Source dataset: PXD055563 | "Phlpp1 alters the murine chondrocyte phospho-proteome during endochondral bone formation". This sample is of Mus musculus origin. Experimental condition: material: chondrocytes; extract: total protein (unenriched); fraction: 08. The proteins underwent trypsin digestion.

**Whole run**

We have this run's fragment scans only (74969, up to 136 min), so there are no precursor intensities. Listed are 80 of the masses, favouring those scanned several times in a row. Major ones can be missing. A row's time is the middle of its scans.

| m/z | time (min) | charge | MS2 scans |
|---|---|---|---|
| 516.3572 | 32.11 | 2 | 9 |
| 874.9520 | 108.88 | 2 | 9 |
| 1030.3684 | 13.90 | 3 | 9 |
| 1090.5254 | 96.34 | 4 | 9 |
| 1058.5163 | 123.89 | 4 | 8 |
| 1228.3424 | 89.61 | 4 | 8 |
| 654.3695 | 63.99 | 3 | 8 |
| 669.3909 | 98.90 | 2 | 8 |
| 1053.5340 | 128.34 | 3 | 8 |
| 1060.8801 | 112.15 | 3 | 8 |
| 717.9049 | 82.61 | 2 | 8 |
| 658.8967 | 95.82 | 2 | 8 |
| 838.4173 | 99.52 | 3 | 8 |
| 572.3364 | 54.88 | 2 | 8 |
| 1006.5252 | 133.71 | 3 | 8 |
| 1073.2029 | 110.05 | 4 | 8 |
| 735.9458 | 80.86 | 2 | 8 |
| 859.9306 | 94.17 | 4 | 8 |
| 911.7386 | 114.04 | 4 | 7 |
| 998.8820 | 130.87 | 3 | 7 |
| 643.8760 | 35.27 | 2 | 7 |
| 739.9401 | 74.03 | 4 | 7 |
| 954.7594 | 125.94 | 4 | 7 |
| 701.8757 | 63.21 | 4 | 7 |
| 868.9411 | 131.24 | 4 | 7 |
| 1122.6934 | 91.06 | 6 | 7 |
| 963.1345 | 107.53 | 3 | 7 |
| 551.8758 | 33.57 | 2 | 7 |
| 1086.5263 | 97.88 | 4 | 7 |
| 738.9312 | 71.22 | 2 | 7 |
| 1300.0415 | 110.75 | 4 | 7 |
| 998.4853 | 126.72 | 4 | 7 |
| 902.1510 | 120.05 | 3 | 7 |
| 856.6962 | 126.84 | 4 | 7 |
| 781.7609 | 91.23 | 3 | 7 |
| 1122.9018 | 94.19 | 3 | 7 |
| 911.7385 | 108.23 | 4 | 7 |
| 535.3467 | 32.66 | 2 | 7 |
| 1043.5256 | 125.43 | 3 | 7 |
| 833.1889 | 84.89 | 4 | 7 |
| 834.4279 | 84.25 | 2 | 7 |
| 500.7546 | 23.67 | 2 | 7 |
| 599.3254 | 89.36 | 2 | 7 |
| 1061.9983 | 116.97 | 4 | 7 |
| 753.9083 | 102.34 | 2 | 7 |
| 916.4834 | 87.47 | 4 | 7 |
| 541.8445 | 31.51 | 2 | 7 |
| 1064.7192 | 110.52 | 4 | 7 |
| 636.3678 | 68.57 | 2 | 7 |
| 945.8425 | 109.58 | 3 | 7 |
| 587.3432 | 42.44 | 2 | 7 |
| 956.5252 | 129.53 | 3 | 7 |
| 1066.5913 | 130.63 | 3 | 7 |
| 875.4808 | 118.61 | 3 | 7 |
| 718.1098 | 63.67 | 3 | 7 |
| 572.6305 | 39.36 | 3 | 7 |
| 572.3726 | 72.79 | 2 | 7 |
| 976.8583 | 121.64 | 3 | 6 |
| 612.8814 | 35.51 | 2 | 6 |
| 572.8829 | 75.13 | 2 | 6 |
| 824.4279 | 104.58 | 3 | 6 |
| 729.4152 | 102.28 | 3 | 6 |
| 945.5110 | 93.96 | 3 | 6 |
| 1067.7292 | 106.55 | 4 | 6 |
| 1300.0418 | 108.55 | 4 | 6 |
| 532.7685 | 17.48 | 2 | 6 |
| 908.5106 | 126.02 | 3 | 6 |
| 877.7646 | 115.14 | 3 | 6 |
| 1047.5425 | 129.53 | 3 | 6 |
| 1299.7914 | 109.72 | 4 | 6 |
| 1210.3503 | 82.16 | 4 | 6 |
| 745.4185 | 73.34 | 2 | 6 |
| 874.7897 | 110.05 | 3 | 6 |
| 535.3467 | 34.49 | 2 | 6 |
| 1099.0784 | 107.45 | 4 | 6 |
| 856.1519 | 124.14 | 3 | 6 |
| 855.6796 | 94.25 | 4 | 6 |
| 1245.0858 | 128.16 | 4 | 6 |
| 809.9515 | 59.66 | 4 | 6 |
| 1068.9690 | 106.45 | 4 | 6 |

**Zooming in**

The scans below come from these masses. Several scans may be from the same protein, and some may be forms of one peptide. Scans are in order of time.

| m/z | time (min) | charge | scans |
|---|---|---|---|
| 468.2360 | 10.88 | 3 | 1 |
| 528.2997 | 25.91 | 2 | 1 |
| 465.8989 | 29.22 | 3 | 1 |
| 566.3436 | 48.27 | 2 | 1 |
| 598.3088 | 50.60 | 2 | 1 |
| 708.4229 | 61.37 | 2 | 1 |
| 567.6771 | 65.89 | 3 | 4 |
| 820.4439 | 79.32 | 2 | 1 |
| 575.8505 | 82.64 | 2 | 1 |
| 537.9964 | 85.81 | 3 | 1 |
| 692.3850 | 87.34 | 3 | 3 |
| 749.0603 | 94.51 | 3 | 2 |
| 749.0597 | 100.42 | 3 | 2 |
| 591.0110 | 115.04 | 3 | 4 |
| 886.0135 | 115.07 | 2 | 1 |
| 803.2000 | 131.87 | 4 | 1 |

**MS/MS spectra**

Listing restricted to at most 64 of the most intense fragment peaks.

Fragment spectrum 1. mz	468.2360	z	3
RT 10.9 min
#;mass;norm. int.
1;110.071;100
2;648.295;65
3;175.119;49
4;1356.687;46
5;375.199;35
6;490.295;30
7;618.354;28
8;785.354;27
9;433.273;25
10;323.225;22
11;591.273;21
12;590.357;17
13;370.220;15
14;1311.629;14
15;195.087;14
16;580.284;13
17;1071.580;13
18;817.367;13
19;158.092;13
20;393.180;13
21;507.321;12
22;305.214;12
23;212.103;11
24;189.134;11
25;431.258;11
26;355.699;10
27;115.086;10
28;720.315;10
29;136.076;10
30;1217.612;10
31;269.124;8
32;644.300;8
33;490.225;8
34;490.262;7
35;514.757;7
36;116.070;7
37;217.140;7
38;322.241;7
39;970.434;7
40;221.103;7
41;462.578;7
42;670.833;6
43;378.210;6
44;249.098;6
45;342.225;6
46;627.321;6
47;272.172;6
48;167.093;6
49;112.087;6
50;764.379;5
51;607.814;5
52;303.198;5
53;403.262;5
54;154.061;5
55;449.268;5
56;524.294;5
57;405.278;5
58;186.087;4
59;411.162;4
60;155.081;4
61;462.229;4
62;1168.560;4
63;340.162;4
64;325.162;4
ID: [+304.2071]-QGQHGTDAER
Assignment confidence: 0.99
Assigned peaks:
y1: 175.119
y3: 375.199
y4: 490.225
y5: 591.273
y6: 648.295
y7: 785.354
y7(2+): 393.180
y9: 970.434
b1: 433.273
b2: 490.295
b3: 618.354
b4(2+): 378.210
b7(2+): 514.757
y1-NH3: 158.092
a1: 405.278
a3: 590.357
parent-H2O(3+): 462.229
internal HG-CO: 167.093
internal GQ: 186.087
internal HG: 195.087
internal HGTD: 411.162
immonium H: 110.071
immonium R-NH3: 112.087
whole tag: 305.214

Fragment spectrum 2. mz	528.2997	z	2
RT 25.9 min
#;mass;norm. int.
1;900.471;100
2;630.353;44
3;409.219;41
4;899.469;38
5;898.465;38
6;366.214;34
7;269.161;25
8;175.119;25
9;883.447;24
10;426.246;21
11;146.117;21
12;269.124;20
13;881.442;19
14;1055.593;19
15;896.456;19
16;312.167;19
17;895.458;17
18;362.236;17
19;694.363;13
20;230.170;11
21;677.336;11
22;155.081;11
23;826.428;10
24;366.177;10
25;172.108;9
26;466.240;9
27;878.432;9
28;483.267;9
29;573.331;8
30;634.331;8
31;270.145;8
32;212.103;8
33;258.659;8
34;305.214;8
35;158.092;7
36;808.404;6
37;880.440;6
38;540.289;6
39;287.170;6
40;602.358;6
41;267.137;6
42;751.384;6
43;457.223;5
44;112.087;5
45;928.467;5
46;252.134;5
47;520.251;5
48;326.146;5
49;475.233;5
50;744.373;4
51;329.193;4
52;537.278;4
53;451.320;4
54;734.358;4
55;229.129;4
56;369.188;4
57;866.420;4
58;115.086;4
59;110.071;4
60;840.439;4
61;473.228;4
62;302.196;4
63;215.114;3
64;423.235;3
ID: [+304.2071]-GPGGGPPGR
Assignment confidence: 0.99
Assigned peaks:
y1: 175.119
y3: 329.193
y4: 426.246
y5: 483.267
y6: 540.289
y8: 694.363
b1: 362.236
b4: 573.331
b5: 630.353
y1-NH3: 158.092
y2-NH3: 215.114
y3-NH3: 312.167
y4-NH3: 409.219
y5-NH3: 466.240
y8-NH3: 677.336
a5: 602.358
parent: 1055.593
internal PGG: 212.103
internal GPP: 252.134
internal PGGG: 269.124
internal PGGGP: 366.177
immonium R-NH3: 112.087
whole tag: 305.214

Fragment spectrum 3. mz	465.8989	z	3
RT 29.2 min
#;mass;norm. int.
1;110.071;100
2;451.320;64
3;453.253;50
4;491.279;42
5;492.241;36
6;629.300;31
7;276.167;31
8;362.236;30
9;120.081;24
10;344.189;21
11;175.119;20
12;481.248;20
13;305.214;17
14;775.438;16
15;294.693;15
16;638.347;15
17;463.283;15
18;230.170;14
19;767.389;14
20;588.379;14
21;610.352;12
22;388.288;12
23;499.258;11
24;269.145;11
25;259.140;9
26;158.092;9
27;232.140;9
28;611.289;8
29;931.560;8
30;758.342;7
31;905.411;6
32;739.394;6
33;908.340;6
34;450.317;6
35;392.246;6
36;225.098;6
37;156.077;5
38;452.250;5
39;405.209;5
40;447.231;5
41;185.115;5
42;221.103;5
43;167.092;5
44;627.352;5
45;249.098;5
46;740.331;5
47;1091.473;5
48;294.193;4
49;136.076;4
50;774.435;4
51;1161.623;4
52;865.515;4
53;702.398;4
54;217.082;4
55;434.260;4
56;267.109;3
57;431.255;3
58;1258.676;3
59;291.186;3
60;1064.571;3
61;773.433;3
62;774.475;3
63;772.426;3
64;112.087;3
ID: [+304.2071]-GEFEHSETR
Assignment confidence: 0.99
Assigned peaks:
y1: 175.119
y2: 276.167
y3: 405.209
y4: 492.241
y5: 629.300
y6: 758.342
y7: 905.411
b1: 362.236
b2: 491.279
b3: 638.347
b4: 767.389
b8(2+): 611.289
y1-NH3: 158.092
y2-NH3: 259.140
y6-H2O: 740.331
a2: 463.283
a3: 610.352
a4: 739.394
internal SE: 217.082
internal HS: 225.098
internal EH-H2O: 249.098
internal EH: 267.109
immonium H: 110.071
immonium R-NH3: 112.087
immonium F: 120.081
whole tag: 305.214

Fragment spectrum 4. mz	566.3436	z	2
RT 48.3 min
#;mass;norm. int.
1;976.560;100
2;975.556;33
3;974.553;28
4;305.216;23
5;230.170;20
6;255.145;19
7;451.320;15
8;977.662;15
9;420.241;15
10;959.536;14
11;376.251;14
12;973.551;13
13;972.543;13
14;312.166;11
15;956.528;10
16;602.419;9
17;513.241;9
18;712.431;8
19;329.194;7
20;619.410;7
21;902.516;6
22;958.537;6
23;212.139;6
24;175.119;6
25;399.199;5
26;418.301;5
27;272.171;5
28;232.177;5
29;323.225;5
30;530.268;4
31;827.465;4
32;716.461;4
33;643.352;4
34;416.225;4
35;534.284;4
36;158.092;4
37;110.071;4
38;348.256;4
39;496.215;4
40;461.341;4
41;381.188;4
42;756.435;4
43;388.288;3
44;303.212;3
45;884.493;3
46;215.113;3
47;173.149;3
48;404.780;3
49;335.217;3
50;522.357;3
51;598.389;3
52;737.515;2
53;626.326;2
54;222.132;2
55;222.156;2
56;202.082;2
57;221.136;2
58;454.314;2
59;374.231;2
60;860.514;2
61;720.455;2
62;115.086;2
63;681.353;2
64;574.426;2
ID: [+304.2071]-AIINSGPR
Assignment confidence: 0.99
Assigned peaks:
y1: 175.119
y2: 272.171
y3: 329.194
y4: 416.225
y5: 530.268
y6: 643.352
y7: 756.435
b1: 376.251
b3: 602.419
b4: 716.461
b6: 860.514
y1-NH3: 158.092
y2-NH3: 255.145
y3-NH3: 312.166
y4-NH3: 399.199
y5-NH3: 513.241
y6-NH3: 626.326
a1: 348.256
a2: 461.341
a3: 574.426
whole tag: 305.216

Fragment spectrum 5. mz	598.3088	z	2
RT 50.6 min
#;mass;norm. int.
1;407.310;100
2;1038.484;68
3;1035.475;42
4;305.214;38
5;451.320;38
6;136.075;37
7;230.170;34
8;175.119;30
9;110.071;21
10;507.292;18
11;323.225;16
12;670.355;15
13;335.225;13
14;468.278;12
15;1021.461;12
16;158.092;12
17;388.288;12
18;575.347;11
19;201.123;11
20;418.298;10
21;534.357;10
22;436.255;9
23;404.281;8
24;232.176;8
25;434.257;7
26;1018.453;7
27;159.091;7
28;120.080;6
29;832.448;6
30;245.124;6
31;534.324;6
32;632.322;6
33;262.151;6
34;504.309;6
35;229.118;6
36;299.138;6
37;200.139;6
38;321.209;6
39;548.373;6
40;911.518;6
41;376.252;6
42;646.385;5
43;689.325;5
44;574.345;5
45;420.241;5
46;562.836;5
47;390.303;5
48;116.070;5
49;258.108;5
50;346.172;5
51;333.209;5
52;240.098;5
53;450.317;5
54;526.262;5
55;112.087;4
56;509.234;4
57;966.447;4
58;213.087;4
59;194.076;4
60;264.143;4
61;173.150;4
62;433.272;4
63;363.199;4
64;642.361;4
ID: [+304.2071]-MAYYTSR
Assignment confidence: 0.99
Assigned peaks:
y1: 175.119
y2: 262.151
y3: 363.199
y4: 526.262
y5: 689.325
b1: 436.255
b2: 507.292
b3: 670.355
y1-NH3: 158.092
y2-NH3: 245.124
y3-NH3: 346.172
y4-NH3: 509.234
a3: 642.361
immonium R-NH3: 112.087
immonium Y: 136.075
whole tag: 305.214

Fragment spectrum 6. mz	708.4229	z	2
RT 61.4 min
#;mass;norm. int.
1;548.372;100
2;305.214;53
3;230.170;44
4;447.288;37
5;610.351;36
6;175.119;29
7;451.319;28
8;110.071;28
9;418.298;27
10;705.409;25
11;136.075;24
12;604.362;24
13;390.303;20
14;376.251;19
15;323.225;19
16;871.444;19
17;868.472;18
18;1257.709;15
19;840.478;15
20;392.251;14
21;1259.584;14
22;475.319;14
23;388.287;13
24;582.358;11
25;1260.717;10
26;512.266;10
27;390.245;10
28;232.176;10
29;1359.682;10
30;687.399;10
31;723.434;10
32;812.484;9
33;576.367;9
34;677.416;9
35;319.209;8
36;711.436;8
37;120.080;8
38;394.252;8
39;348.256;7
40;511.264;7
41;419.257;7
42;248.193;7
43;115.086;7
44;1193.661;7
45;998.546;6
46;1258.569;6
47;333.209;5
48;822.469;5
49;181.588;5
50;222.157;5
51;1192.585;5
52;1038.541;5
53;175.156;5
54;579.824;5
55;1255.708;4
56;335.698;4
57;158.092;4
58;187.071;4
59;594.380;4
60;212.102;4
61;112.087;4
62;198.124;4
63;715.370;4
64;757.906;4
ID: [+304.2071]-LGETYPK[+304.2071]
Assignment confidence: 0.99
Assigned peaks:
y1: 451.319
y2: 548.372
y3: 711.436
y4: 812.484
y6: 998.546
b1: 418.298
b2: 475.319
b3: 604.362
b4: 705.409
b5: 868.472
b4-H2O: 687.399
a1: 390.303
a3: 576.367
a4: 677.416
a5: 840.478
immonium Y: 136.075
whole tag: 305.214

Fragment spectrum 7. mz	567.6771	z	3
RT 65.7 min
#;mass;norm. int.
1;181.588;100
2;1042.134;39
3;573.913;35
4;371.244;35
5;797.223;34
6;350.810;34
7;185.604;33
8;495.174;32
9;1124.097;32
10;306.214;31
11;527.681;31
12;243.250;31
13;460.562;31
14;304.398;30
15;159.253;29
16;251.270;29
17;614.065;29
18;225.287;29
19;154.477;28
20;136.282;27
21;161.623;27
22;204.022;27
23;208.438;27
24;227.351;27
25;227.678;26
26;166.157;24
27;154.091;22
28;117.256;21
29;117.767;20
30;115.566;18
ID: no peptide assigned

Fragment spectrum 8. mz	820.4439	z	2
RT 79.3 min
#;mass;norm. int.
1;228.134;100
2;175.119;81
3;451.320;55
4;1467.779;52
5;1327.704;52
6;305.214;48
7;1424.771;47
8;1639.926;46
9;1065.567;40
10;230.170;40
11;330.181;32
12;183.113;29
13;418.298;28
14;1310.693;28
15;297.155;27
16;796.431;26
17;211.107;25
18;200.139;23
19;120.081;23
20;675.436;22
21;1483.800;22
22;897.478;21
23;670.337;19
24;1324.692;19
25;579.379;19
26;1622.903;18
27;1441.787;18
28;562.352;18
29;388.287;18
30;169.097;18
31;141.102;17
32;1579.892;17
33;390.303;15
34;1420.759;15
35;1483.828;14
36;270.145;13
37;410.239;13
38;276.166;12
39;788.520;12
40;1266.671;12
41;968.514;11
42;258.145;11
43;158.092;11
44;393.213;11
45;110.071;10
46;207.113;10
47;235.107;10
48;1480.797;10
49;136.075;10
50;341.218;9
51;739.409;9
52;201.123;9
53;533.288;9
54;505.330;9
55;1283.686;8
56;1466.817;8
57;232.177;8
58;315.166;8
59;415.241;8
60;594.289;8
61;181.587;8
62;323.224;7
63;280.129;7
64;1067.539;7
ID: LNISFPATGC[+57.0215]QK[+304.2071]
Assignment confidence: 0.99
Assigned peaks:
y1: 451.320
y2: 579.379
y3: 739.409
y4: 796.431
y5: 897.478
y6: 968.514
y7: 1065.567
y7(2+): 533.288
b2: 228.134
b3: 341.218
y2-NH3: 562.352
b2-NH3: 211.107
b4-H2O: 410.239
a2: 200.139
internal PAT: 270.145
internal NIS-H2O: 297.155
internal NIS: 315.166
immonium F: 120.081
whole tag: 305.214

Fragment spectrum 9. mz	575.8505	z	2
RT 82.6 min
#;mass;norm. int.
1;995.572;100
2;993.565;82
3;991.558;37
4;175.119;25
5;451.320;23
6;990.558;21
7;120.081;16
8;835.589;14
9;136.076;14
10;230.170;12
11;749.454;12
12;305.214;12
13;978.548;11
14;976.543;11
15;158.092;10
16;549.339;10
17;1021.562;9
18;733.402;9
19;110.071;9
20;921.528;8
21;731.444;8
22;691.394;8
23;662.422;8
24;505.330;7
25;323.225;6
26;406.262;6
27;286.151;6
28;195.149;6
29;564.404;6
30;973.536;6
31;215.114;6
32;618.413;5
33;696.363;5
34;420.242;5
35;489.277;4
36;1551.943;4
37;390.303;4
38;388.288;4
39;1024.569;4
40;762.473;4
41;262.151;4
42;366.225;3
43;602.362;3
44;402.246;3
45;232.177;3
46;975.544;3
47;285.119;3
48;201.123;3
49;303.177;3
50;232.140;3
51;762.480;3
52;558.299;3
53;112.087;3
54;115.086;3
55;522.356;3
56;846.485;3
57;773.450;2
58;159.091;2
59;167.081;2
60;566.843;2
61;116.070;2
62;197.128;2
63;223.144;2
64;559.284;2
ID: [+304.2071]-LMLSVAGR
Assignment confidence: 0.99
Assigned peaks:
y1: 175.119
y2: 232.140
y3: 303.177
y4: 402.246
y5: 489.277
y6: 602.362
y7: 733.402
b2: 549.339
b3: 662.422
b4: 749.454
y1-NH3: 158.092
y2-NH3: 215.114
y3-NH3: 286.151
b4-H2O: 731.444
a1: 390.303
parent-H2O(2+): 566.843
immonium R-NH3: 112.087
whole tag: 305.214

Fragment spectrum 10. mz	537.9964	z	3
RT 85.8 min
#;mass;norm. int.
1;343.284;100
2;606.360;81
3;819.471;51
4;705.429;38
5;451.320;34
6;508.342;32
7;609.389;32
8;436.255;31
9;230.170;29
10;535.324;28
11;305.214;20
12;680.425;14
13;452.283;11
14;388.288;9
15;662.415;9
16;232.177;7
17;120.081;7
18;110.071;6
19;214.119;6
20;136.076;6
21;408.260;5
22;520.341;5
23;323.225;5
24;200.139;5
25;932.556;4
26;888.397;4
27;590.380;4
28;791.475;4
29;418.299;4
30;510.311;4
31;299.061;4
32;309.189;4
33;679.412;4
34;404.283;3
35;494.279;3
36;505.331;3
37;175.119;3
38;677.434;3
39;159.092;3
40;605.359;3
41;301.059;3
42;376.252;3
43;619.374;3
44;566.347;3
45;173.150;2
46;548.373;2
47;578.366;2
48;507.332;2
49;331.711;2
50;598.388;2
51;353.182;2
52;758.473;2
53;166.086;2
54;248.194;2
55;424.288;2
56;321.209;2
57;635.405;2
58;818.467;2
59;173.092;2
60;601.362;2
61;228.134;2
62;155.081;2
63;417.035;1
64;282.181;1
ID: [+304.2071]-MVAVNLATGK[+304.2071]
Assignment confidence: 0.99
Assigned peaks:
y1: 451.320
y2: 508.342
y3: 609.389
y4: 680.425
b1: 436.255
b2: 535.324
b3: 606.360
b4: 705.429
b5: 819.471
b6: 932.556
y4-H2O: 662.415
y4-H2O(2+): 331.711
a1: 408.260
a2: 507.332
a3: 578.366
a4: 677.434
a5: 791.475
internal AT-H2O: 155.081
internal AT: 173.092
internal NL-CO: 200.139
internal VN: 214.119
internal NL: 228.134
whole tag: 305.214

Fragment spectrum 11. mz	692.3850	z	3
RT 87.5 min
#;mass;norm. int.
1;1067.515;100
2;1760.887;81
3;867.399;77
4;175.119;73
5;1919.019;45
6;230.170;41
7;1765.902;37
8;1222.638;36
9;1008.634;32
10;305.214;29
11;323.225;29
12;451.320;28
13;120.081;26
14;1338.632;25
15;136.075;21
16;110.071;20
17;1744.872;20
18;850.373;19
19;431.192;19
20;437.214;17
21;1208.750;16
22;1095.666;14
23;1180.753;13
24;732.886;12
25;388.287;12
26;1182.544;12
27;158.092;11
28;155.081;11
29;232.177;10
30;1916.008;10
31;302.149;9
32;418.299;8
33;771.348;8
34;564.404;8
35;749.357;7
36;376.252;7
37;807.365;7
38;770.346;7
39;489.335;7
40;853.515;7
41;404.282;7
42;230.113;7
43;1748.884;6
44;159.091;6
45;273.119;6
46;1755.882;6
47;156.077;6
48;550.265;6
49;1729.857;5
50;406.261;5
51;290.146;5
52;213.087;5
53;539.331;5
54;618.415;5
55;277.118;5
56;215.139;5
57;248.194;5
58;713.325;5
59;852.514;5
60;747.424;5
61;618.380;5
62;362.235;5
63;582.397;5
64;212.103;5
ID: [+304.2071]-K[+304.2071]GVDSIPGFEFDR
Assignment confidence: 0.99
Assigned peaks:
y1: 175.119
y2: 290.146
y3: 437.214
y5: 713.325
y6: 770.346
y7: 867.399
y9: 1067.515
y10: 1182.544
y12: 1338.632
b4: 1008.634
b5: 1095.666
b6: 1208.750
y1-NH3: 158.092
y2-NH3: 273.119
y7-NH3: 850.373
b5-H2O(2+): 539.331
a6: 1180.753
internal PG: 155.081
internal FE: 277.118
internal PGF: 302.149
internal PGFE: 431.192
immonium F: 120.081
whole tag: 305.214

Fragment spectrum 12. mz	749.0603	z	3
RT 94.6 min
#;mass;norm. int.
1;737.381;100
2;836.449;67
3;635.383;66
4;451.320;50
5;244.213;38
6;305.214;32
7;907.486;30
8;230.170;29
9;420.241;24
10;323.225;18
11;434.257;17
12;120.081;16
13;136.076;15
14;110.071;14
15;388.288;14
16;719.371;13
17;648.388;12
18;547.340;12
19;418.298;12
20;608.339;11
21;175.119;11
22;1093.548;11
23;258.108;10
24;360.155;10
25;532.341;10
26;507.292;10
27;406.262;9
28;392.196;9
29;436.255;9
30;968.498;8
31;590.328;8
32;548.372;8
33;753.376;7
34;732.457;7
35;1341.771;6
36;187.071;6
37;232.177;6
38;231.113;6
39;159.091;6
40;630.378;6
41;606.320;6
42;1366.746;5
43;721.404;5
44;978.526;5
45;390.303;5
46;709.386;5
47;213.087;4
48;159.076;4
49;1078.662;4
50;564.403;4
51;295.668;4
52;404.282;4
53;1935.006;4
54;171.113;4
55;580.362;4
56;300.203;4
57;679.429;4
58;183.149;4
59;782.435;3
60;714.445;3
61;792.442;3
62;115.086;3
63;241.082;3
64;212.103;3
ID: [+304.2071]-MATEVAADALGEEW[+15.9949]K[+304.2071]
Assignment confidence: 0.75
Assigned peaks:
y1: 451.320
y3: 782.435
y5: 968.498
b1: 436.255
b2: 507.292
b3: 608.339
b4: 737.381
b5: 836.449
b6: 907.486
b7: 978.526
b8: 1093.548
y2-H2O: 635.383
b3-H2O: 590.328
b4-H2O: 719.371
a4: 709.386
internal AAD: 258.108
immonium W: 159.091
whole tag: 305.214

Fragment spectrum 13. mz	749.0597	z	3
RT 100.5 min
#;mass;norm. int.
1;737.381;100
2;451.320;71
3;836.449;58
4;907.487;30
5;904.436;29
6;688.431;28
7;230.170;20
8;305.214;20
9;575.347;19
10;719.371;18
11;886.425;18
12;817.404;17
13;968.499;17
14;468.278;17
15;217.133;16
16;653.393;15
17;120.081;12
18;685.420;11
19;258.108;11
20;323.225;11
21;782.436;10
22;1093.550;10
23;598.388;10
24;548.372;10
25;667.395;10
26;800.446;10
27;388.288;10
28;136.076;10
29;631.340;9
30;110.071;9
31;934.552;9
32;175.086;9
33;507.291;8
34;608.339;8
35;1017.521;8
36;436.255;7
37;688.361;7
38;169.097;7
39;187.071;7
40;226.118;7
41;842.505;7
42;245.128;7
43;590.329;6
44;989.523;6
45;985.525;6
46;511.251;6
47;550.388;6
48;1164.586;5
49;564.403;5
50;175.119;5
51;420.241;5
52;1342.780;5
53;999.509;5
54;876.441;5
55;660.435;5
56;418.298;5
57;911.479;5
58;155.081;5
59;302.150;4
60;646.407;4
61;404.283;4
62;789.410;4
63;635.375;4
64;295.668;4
ID: [+304.2071]-MATEVAADALGEEW[+15.9949]K[+304.2071]
Assignment confidence: 0.90
Assigned peaks:
y1: 451.320
y2: 653.393
y3: 782.436
y4: 911.479
y5: 968.499
b1: 436.255
b2: 507.291
b3: 608.339
b4: 737.381
b5: 836.449
b6: 907.487
b8: 1093.550
b9: 1164.586
b3-H2O: 590.329
b4-H2O: 719.371
internal AD: 187.071
internal AAD: 258.108
whole tag: 305.214

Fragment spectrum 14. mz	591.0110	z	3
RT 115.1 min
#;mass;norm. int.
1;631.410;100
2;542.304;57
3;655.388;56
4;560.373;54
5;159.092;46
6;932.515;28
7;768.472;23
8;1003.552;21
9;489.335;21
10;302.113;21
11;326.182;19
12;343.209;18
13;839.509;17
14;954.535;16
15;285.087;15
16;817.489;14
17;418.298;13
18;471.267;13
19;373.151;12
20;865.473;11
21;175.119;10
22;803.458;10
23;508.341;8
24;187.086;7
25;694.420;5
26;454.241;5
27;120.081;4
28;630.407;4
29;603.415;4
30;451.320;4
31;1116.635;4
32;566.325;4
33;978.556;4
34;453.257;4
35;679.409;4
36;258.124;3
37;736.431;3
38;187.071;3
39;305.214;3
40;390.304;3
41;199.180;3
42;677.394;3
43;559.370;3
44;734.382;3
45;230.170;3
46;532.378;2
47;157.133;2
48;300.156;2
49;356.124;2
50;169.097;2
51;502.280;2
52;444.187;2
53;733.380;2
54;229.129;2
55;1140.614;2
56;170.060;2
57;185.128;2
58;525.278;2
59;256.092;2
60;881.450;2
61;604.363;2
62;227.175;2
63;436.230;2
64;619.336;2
ID: [+304.2071]-LAAAWDALIAQPAR
Assignment confidence: 0.99
Assigned peaks:
y1: 175.119
y3: 343.209
y4: 471.267
y5: 542.304
y6: 655.388
y7: 768.472
y8: 839.509
y9: 954.535
y10: 1140.614
b1: 418.298
b2: 489.335
b3: 560.373
b4: 631.410
b5: 817.489
b6: 932.515
b7: 1003.552
b8: 1116.635
y2-NH3: 229.129
y3-NH3: 326.182
y4-H2O: 453.257
y4-NH3: 454.241
y5-NH3: 525.278
a1: 390.304
a3: 532.378
a4: 603.415
internal AL-CO: 157.133
internal PA: 169.097
internal AL: 185.128
internal DA: 187.071
internal LI-CO: 199.180
internal LI: 227.175
internal AW: 258.124
internal DAL: 300.156
internal WD: 302.113
internal AWD: 373.151
internal AAWD: 444.187
immonium W: 159.092
whole tag: 305.214

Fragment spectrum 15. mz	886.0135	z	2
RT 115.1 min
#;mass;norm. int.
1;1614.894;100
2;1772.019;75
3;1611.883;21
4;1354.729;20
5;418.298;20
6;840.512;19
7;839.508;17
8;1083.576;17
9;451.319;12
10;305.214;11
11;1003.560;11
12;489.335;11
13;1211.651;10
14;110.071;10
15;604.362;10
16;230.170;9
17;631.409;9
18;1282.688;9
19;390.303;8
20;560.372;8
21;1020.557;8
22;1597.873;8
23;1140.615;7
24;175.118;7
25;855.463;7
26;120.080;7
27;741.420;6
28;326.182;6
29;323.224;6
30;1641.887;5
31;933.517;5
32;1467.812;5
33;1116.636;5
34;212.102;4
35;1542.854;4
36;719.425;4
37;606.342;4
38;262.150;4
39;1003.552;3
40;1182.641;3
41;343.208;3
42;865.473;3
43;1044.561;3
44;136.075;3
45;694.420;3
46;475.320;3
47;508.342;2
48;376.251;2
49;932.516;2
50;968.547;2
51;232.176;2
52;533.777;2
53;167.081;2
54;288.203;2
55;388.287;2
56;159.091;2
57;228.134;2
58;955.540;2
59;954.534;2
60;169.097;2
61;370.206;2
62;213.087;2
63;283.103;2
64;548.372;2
Same neutral mass as scan 14, in a different charge state and at about the same time. The peaks in common include that scan's b6, b7, b8, y1, y3, y8, y9 and y10.
ID: [+304.2071]-LAAAWDALIAQPAR
Assignment confidence: 0.99
Assigned peaks:
y1: 175.118
y3: 343.208
y8: 839.508
y9: 954.534
y10: 1140.615
y11: 1211.651
y12: 1282.688
b1: 418.298
b2: 489.335
b3: 560.372
b4: 631.409
b6: 932.516
b7: 1003.552
b8: 1116.636
y3-NH3: 326.182
a1: 390.303
immonium W: 159.091
whole tag: 305.214
y9 iso1: 955.540

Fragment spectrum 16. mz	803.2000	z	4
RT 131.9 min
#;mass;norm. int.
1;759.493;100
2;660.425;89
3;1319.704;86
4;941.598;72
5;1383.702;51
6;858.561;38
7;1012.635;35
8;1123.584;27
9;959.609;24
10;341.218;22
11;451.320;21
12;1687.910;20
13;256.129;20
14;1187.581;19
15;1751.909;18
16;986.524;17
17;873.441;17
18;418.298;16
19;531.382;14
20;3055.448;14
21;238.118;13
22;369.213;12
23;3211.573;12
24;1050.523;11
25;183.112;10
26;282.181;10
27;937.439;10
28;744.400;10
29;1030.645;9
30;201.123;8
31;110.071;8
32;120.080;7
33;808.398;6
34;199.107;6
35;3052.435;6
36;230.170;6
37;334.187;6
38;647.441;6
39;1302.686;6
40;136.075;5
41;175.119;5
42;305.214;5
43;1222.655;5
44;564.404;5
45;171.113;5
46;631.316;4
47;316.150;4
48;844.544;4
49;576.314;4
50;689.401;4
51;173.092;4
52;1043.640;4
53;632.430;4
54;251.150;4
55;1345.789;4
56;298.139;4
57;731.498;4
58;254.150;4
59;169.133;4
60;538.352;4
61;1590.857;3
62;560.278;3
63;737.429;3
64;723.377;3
ID: [+304.2071]-LLEVVTAISDIPTGIPVHLELASM[+15.9949]TNR
Assignment confidence: 0.99
Assigned peaks:
y1: 175.119
y7: 808.398
y8: 937.439
y9: 1050.523
y10: 1187.581
y12: 1383.702
y16: 1751.909
b1: 418.298
b2: 531.382
b3: 660.425
b4: 759.493
b5: 858.561
b6: 959.609
b7: 1030.645
b10: 1345.789
y5-CH4SO: 560.278
y6-CH4SO: 631.316
y7-CH4SO: 744.400
y8-CH4SO: 873.441
y9-CH4SO: 986.524
y10-CH4SO: 1123.584
y11-CH4SO: 1222.655
y12-CH4SO: 1319.704
y15-CH4SO: 1590.857
y16-CH4SO: 1687.910
b6-H2O: 941.598
b7-H2O: 1012.635
a3: 632.430
a4: 731.498
internal GI: 171.113
internal TA: 173.092
internal VT-H2O: 183.112
internal PT: 199.107
internal VT: 201.123
internal PTG-H2O: 238.118
internal HL: 251.150
internal PTG: 256.129
internal ISD-H2O: 298.139
internal ISD: 316.150
internal PVH: 334.187
internal IPTG: 369.213
internal PVHLE: 576.314
internal PVHLEL: 689.401
immonium H: 110.071
whole tag: 305.214

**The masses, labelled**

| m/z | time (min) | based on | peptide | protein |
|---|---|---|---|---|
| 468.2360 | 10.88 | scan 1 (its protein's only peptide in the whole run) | [+304.2071]-QGQHGTDAER | Arhgap17 (rests on one peptide) |
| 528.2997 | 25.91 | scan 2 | [+304.2071]-GPGGGPPGR | Rbm6 |
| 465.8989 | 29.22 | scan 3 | [+304.2071]-GEFEHSETR | Rbm6 |
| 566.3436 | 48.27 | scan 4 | [+304.2071]-AIINSGPR | Rps5 |
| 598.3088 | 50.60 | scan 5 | [+304.2071]-MAYYTSR | Col16a1 |
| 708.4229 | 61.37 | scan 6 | [+304.2071]-LGETYPK[+304.2071] | Rnpep |
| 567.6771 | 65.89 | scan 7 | unassigned | - |
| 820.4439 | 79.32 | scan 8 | LNISFPATGC[+57.0215]QK[+304.2071] | Rps6 |
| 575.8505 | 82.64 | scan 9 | [+304.2071]-LMLSVAGR | Col16a1 |
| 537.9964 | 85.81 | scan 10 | [+304.2071]-MVAVNLATGK[+304.2071] | Rbm6 |
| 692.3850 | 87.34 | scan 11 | [+304.2071]-K[+304.2071]GVDSIPGFEFDR | Rnpep |
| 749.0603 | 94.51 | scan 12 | [+304.2071]-MATEVAADALGEEW[+15.9949]K[+304.2071] (uncertain) | Rps6, if the peptide is right |
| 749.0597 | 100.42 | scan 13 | [+304.2071]-MATEVAADALGEEW[+15.9949]K[+304.2071] | Rps6 |
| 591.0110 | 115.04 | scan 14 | [+304.2071]-LAAAWDALIAQPAR | Adpgk |
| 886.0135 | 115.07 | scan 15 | [+304.2071]-LAAAWDALIAQPAR | Adpgk |
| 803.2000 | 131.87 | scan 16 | [+304.2071]-LLEVVTAISDIPTGIPVHLELASM[+15.9949]TNR | Adpgk |

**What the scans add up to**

- Scans 2, 3 and 10: 3 peptides of RNA binding motif protein 6 (Rbm6, S4R1W5). These scans cover residues 332-340, 729-738 and 1084-1092 of its 1118 residues.
- Scans 5 and 9: 2 peptides of Collagen alpha-1(XVI) chain (Col16a1, Q8BLX7). These scans cover residues 171-178 and 1431-1437 of its 1580 residues.
- Scans 6 and 11: 2 peptides of Aminopeptidase B (Rnpep, Q8VCT3). These scans cover residues 469-481 and 556-562 of its 650 residues.
- Scans 8 and 13: 2 peptides of Small ribosomal subunit protein eS6 (Rps6, P62754). These scans cover residues 3-14 and 32-46 of its 249 residues. Scan 12 may belong here too.
- Scans 14, 15 and 16: 2 peptides of ADP-dependent glucokinase (Adpgk, Q8VDL4). These scans cover residues 57-70 and 278-304 of its 496 residues.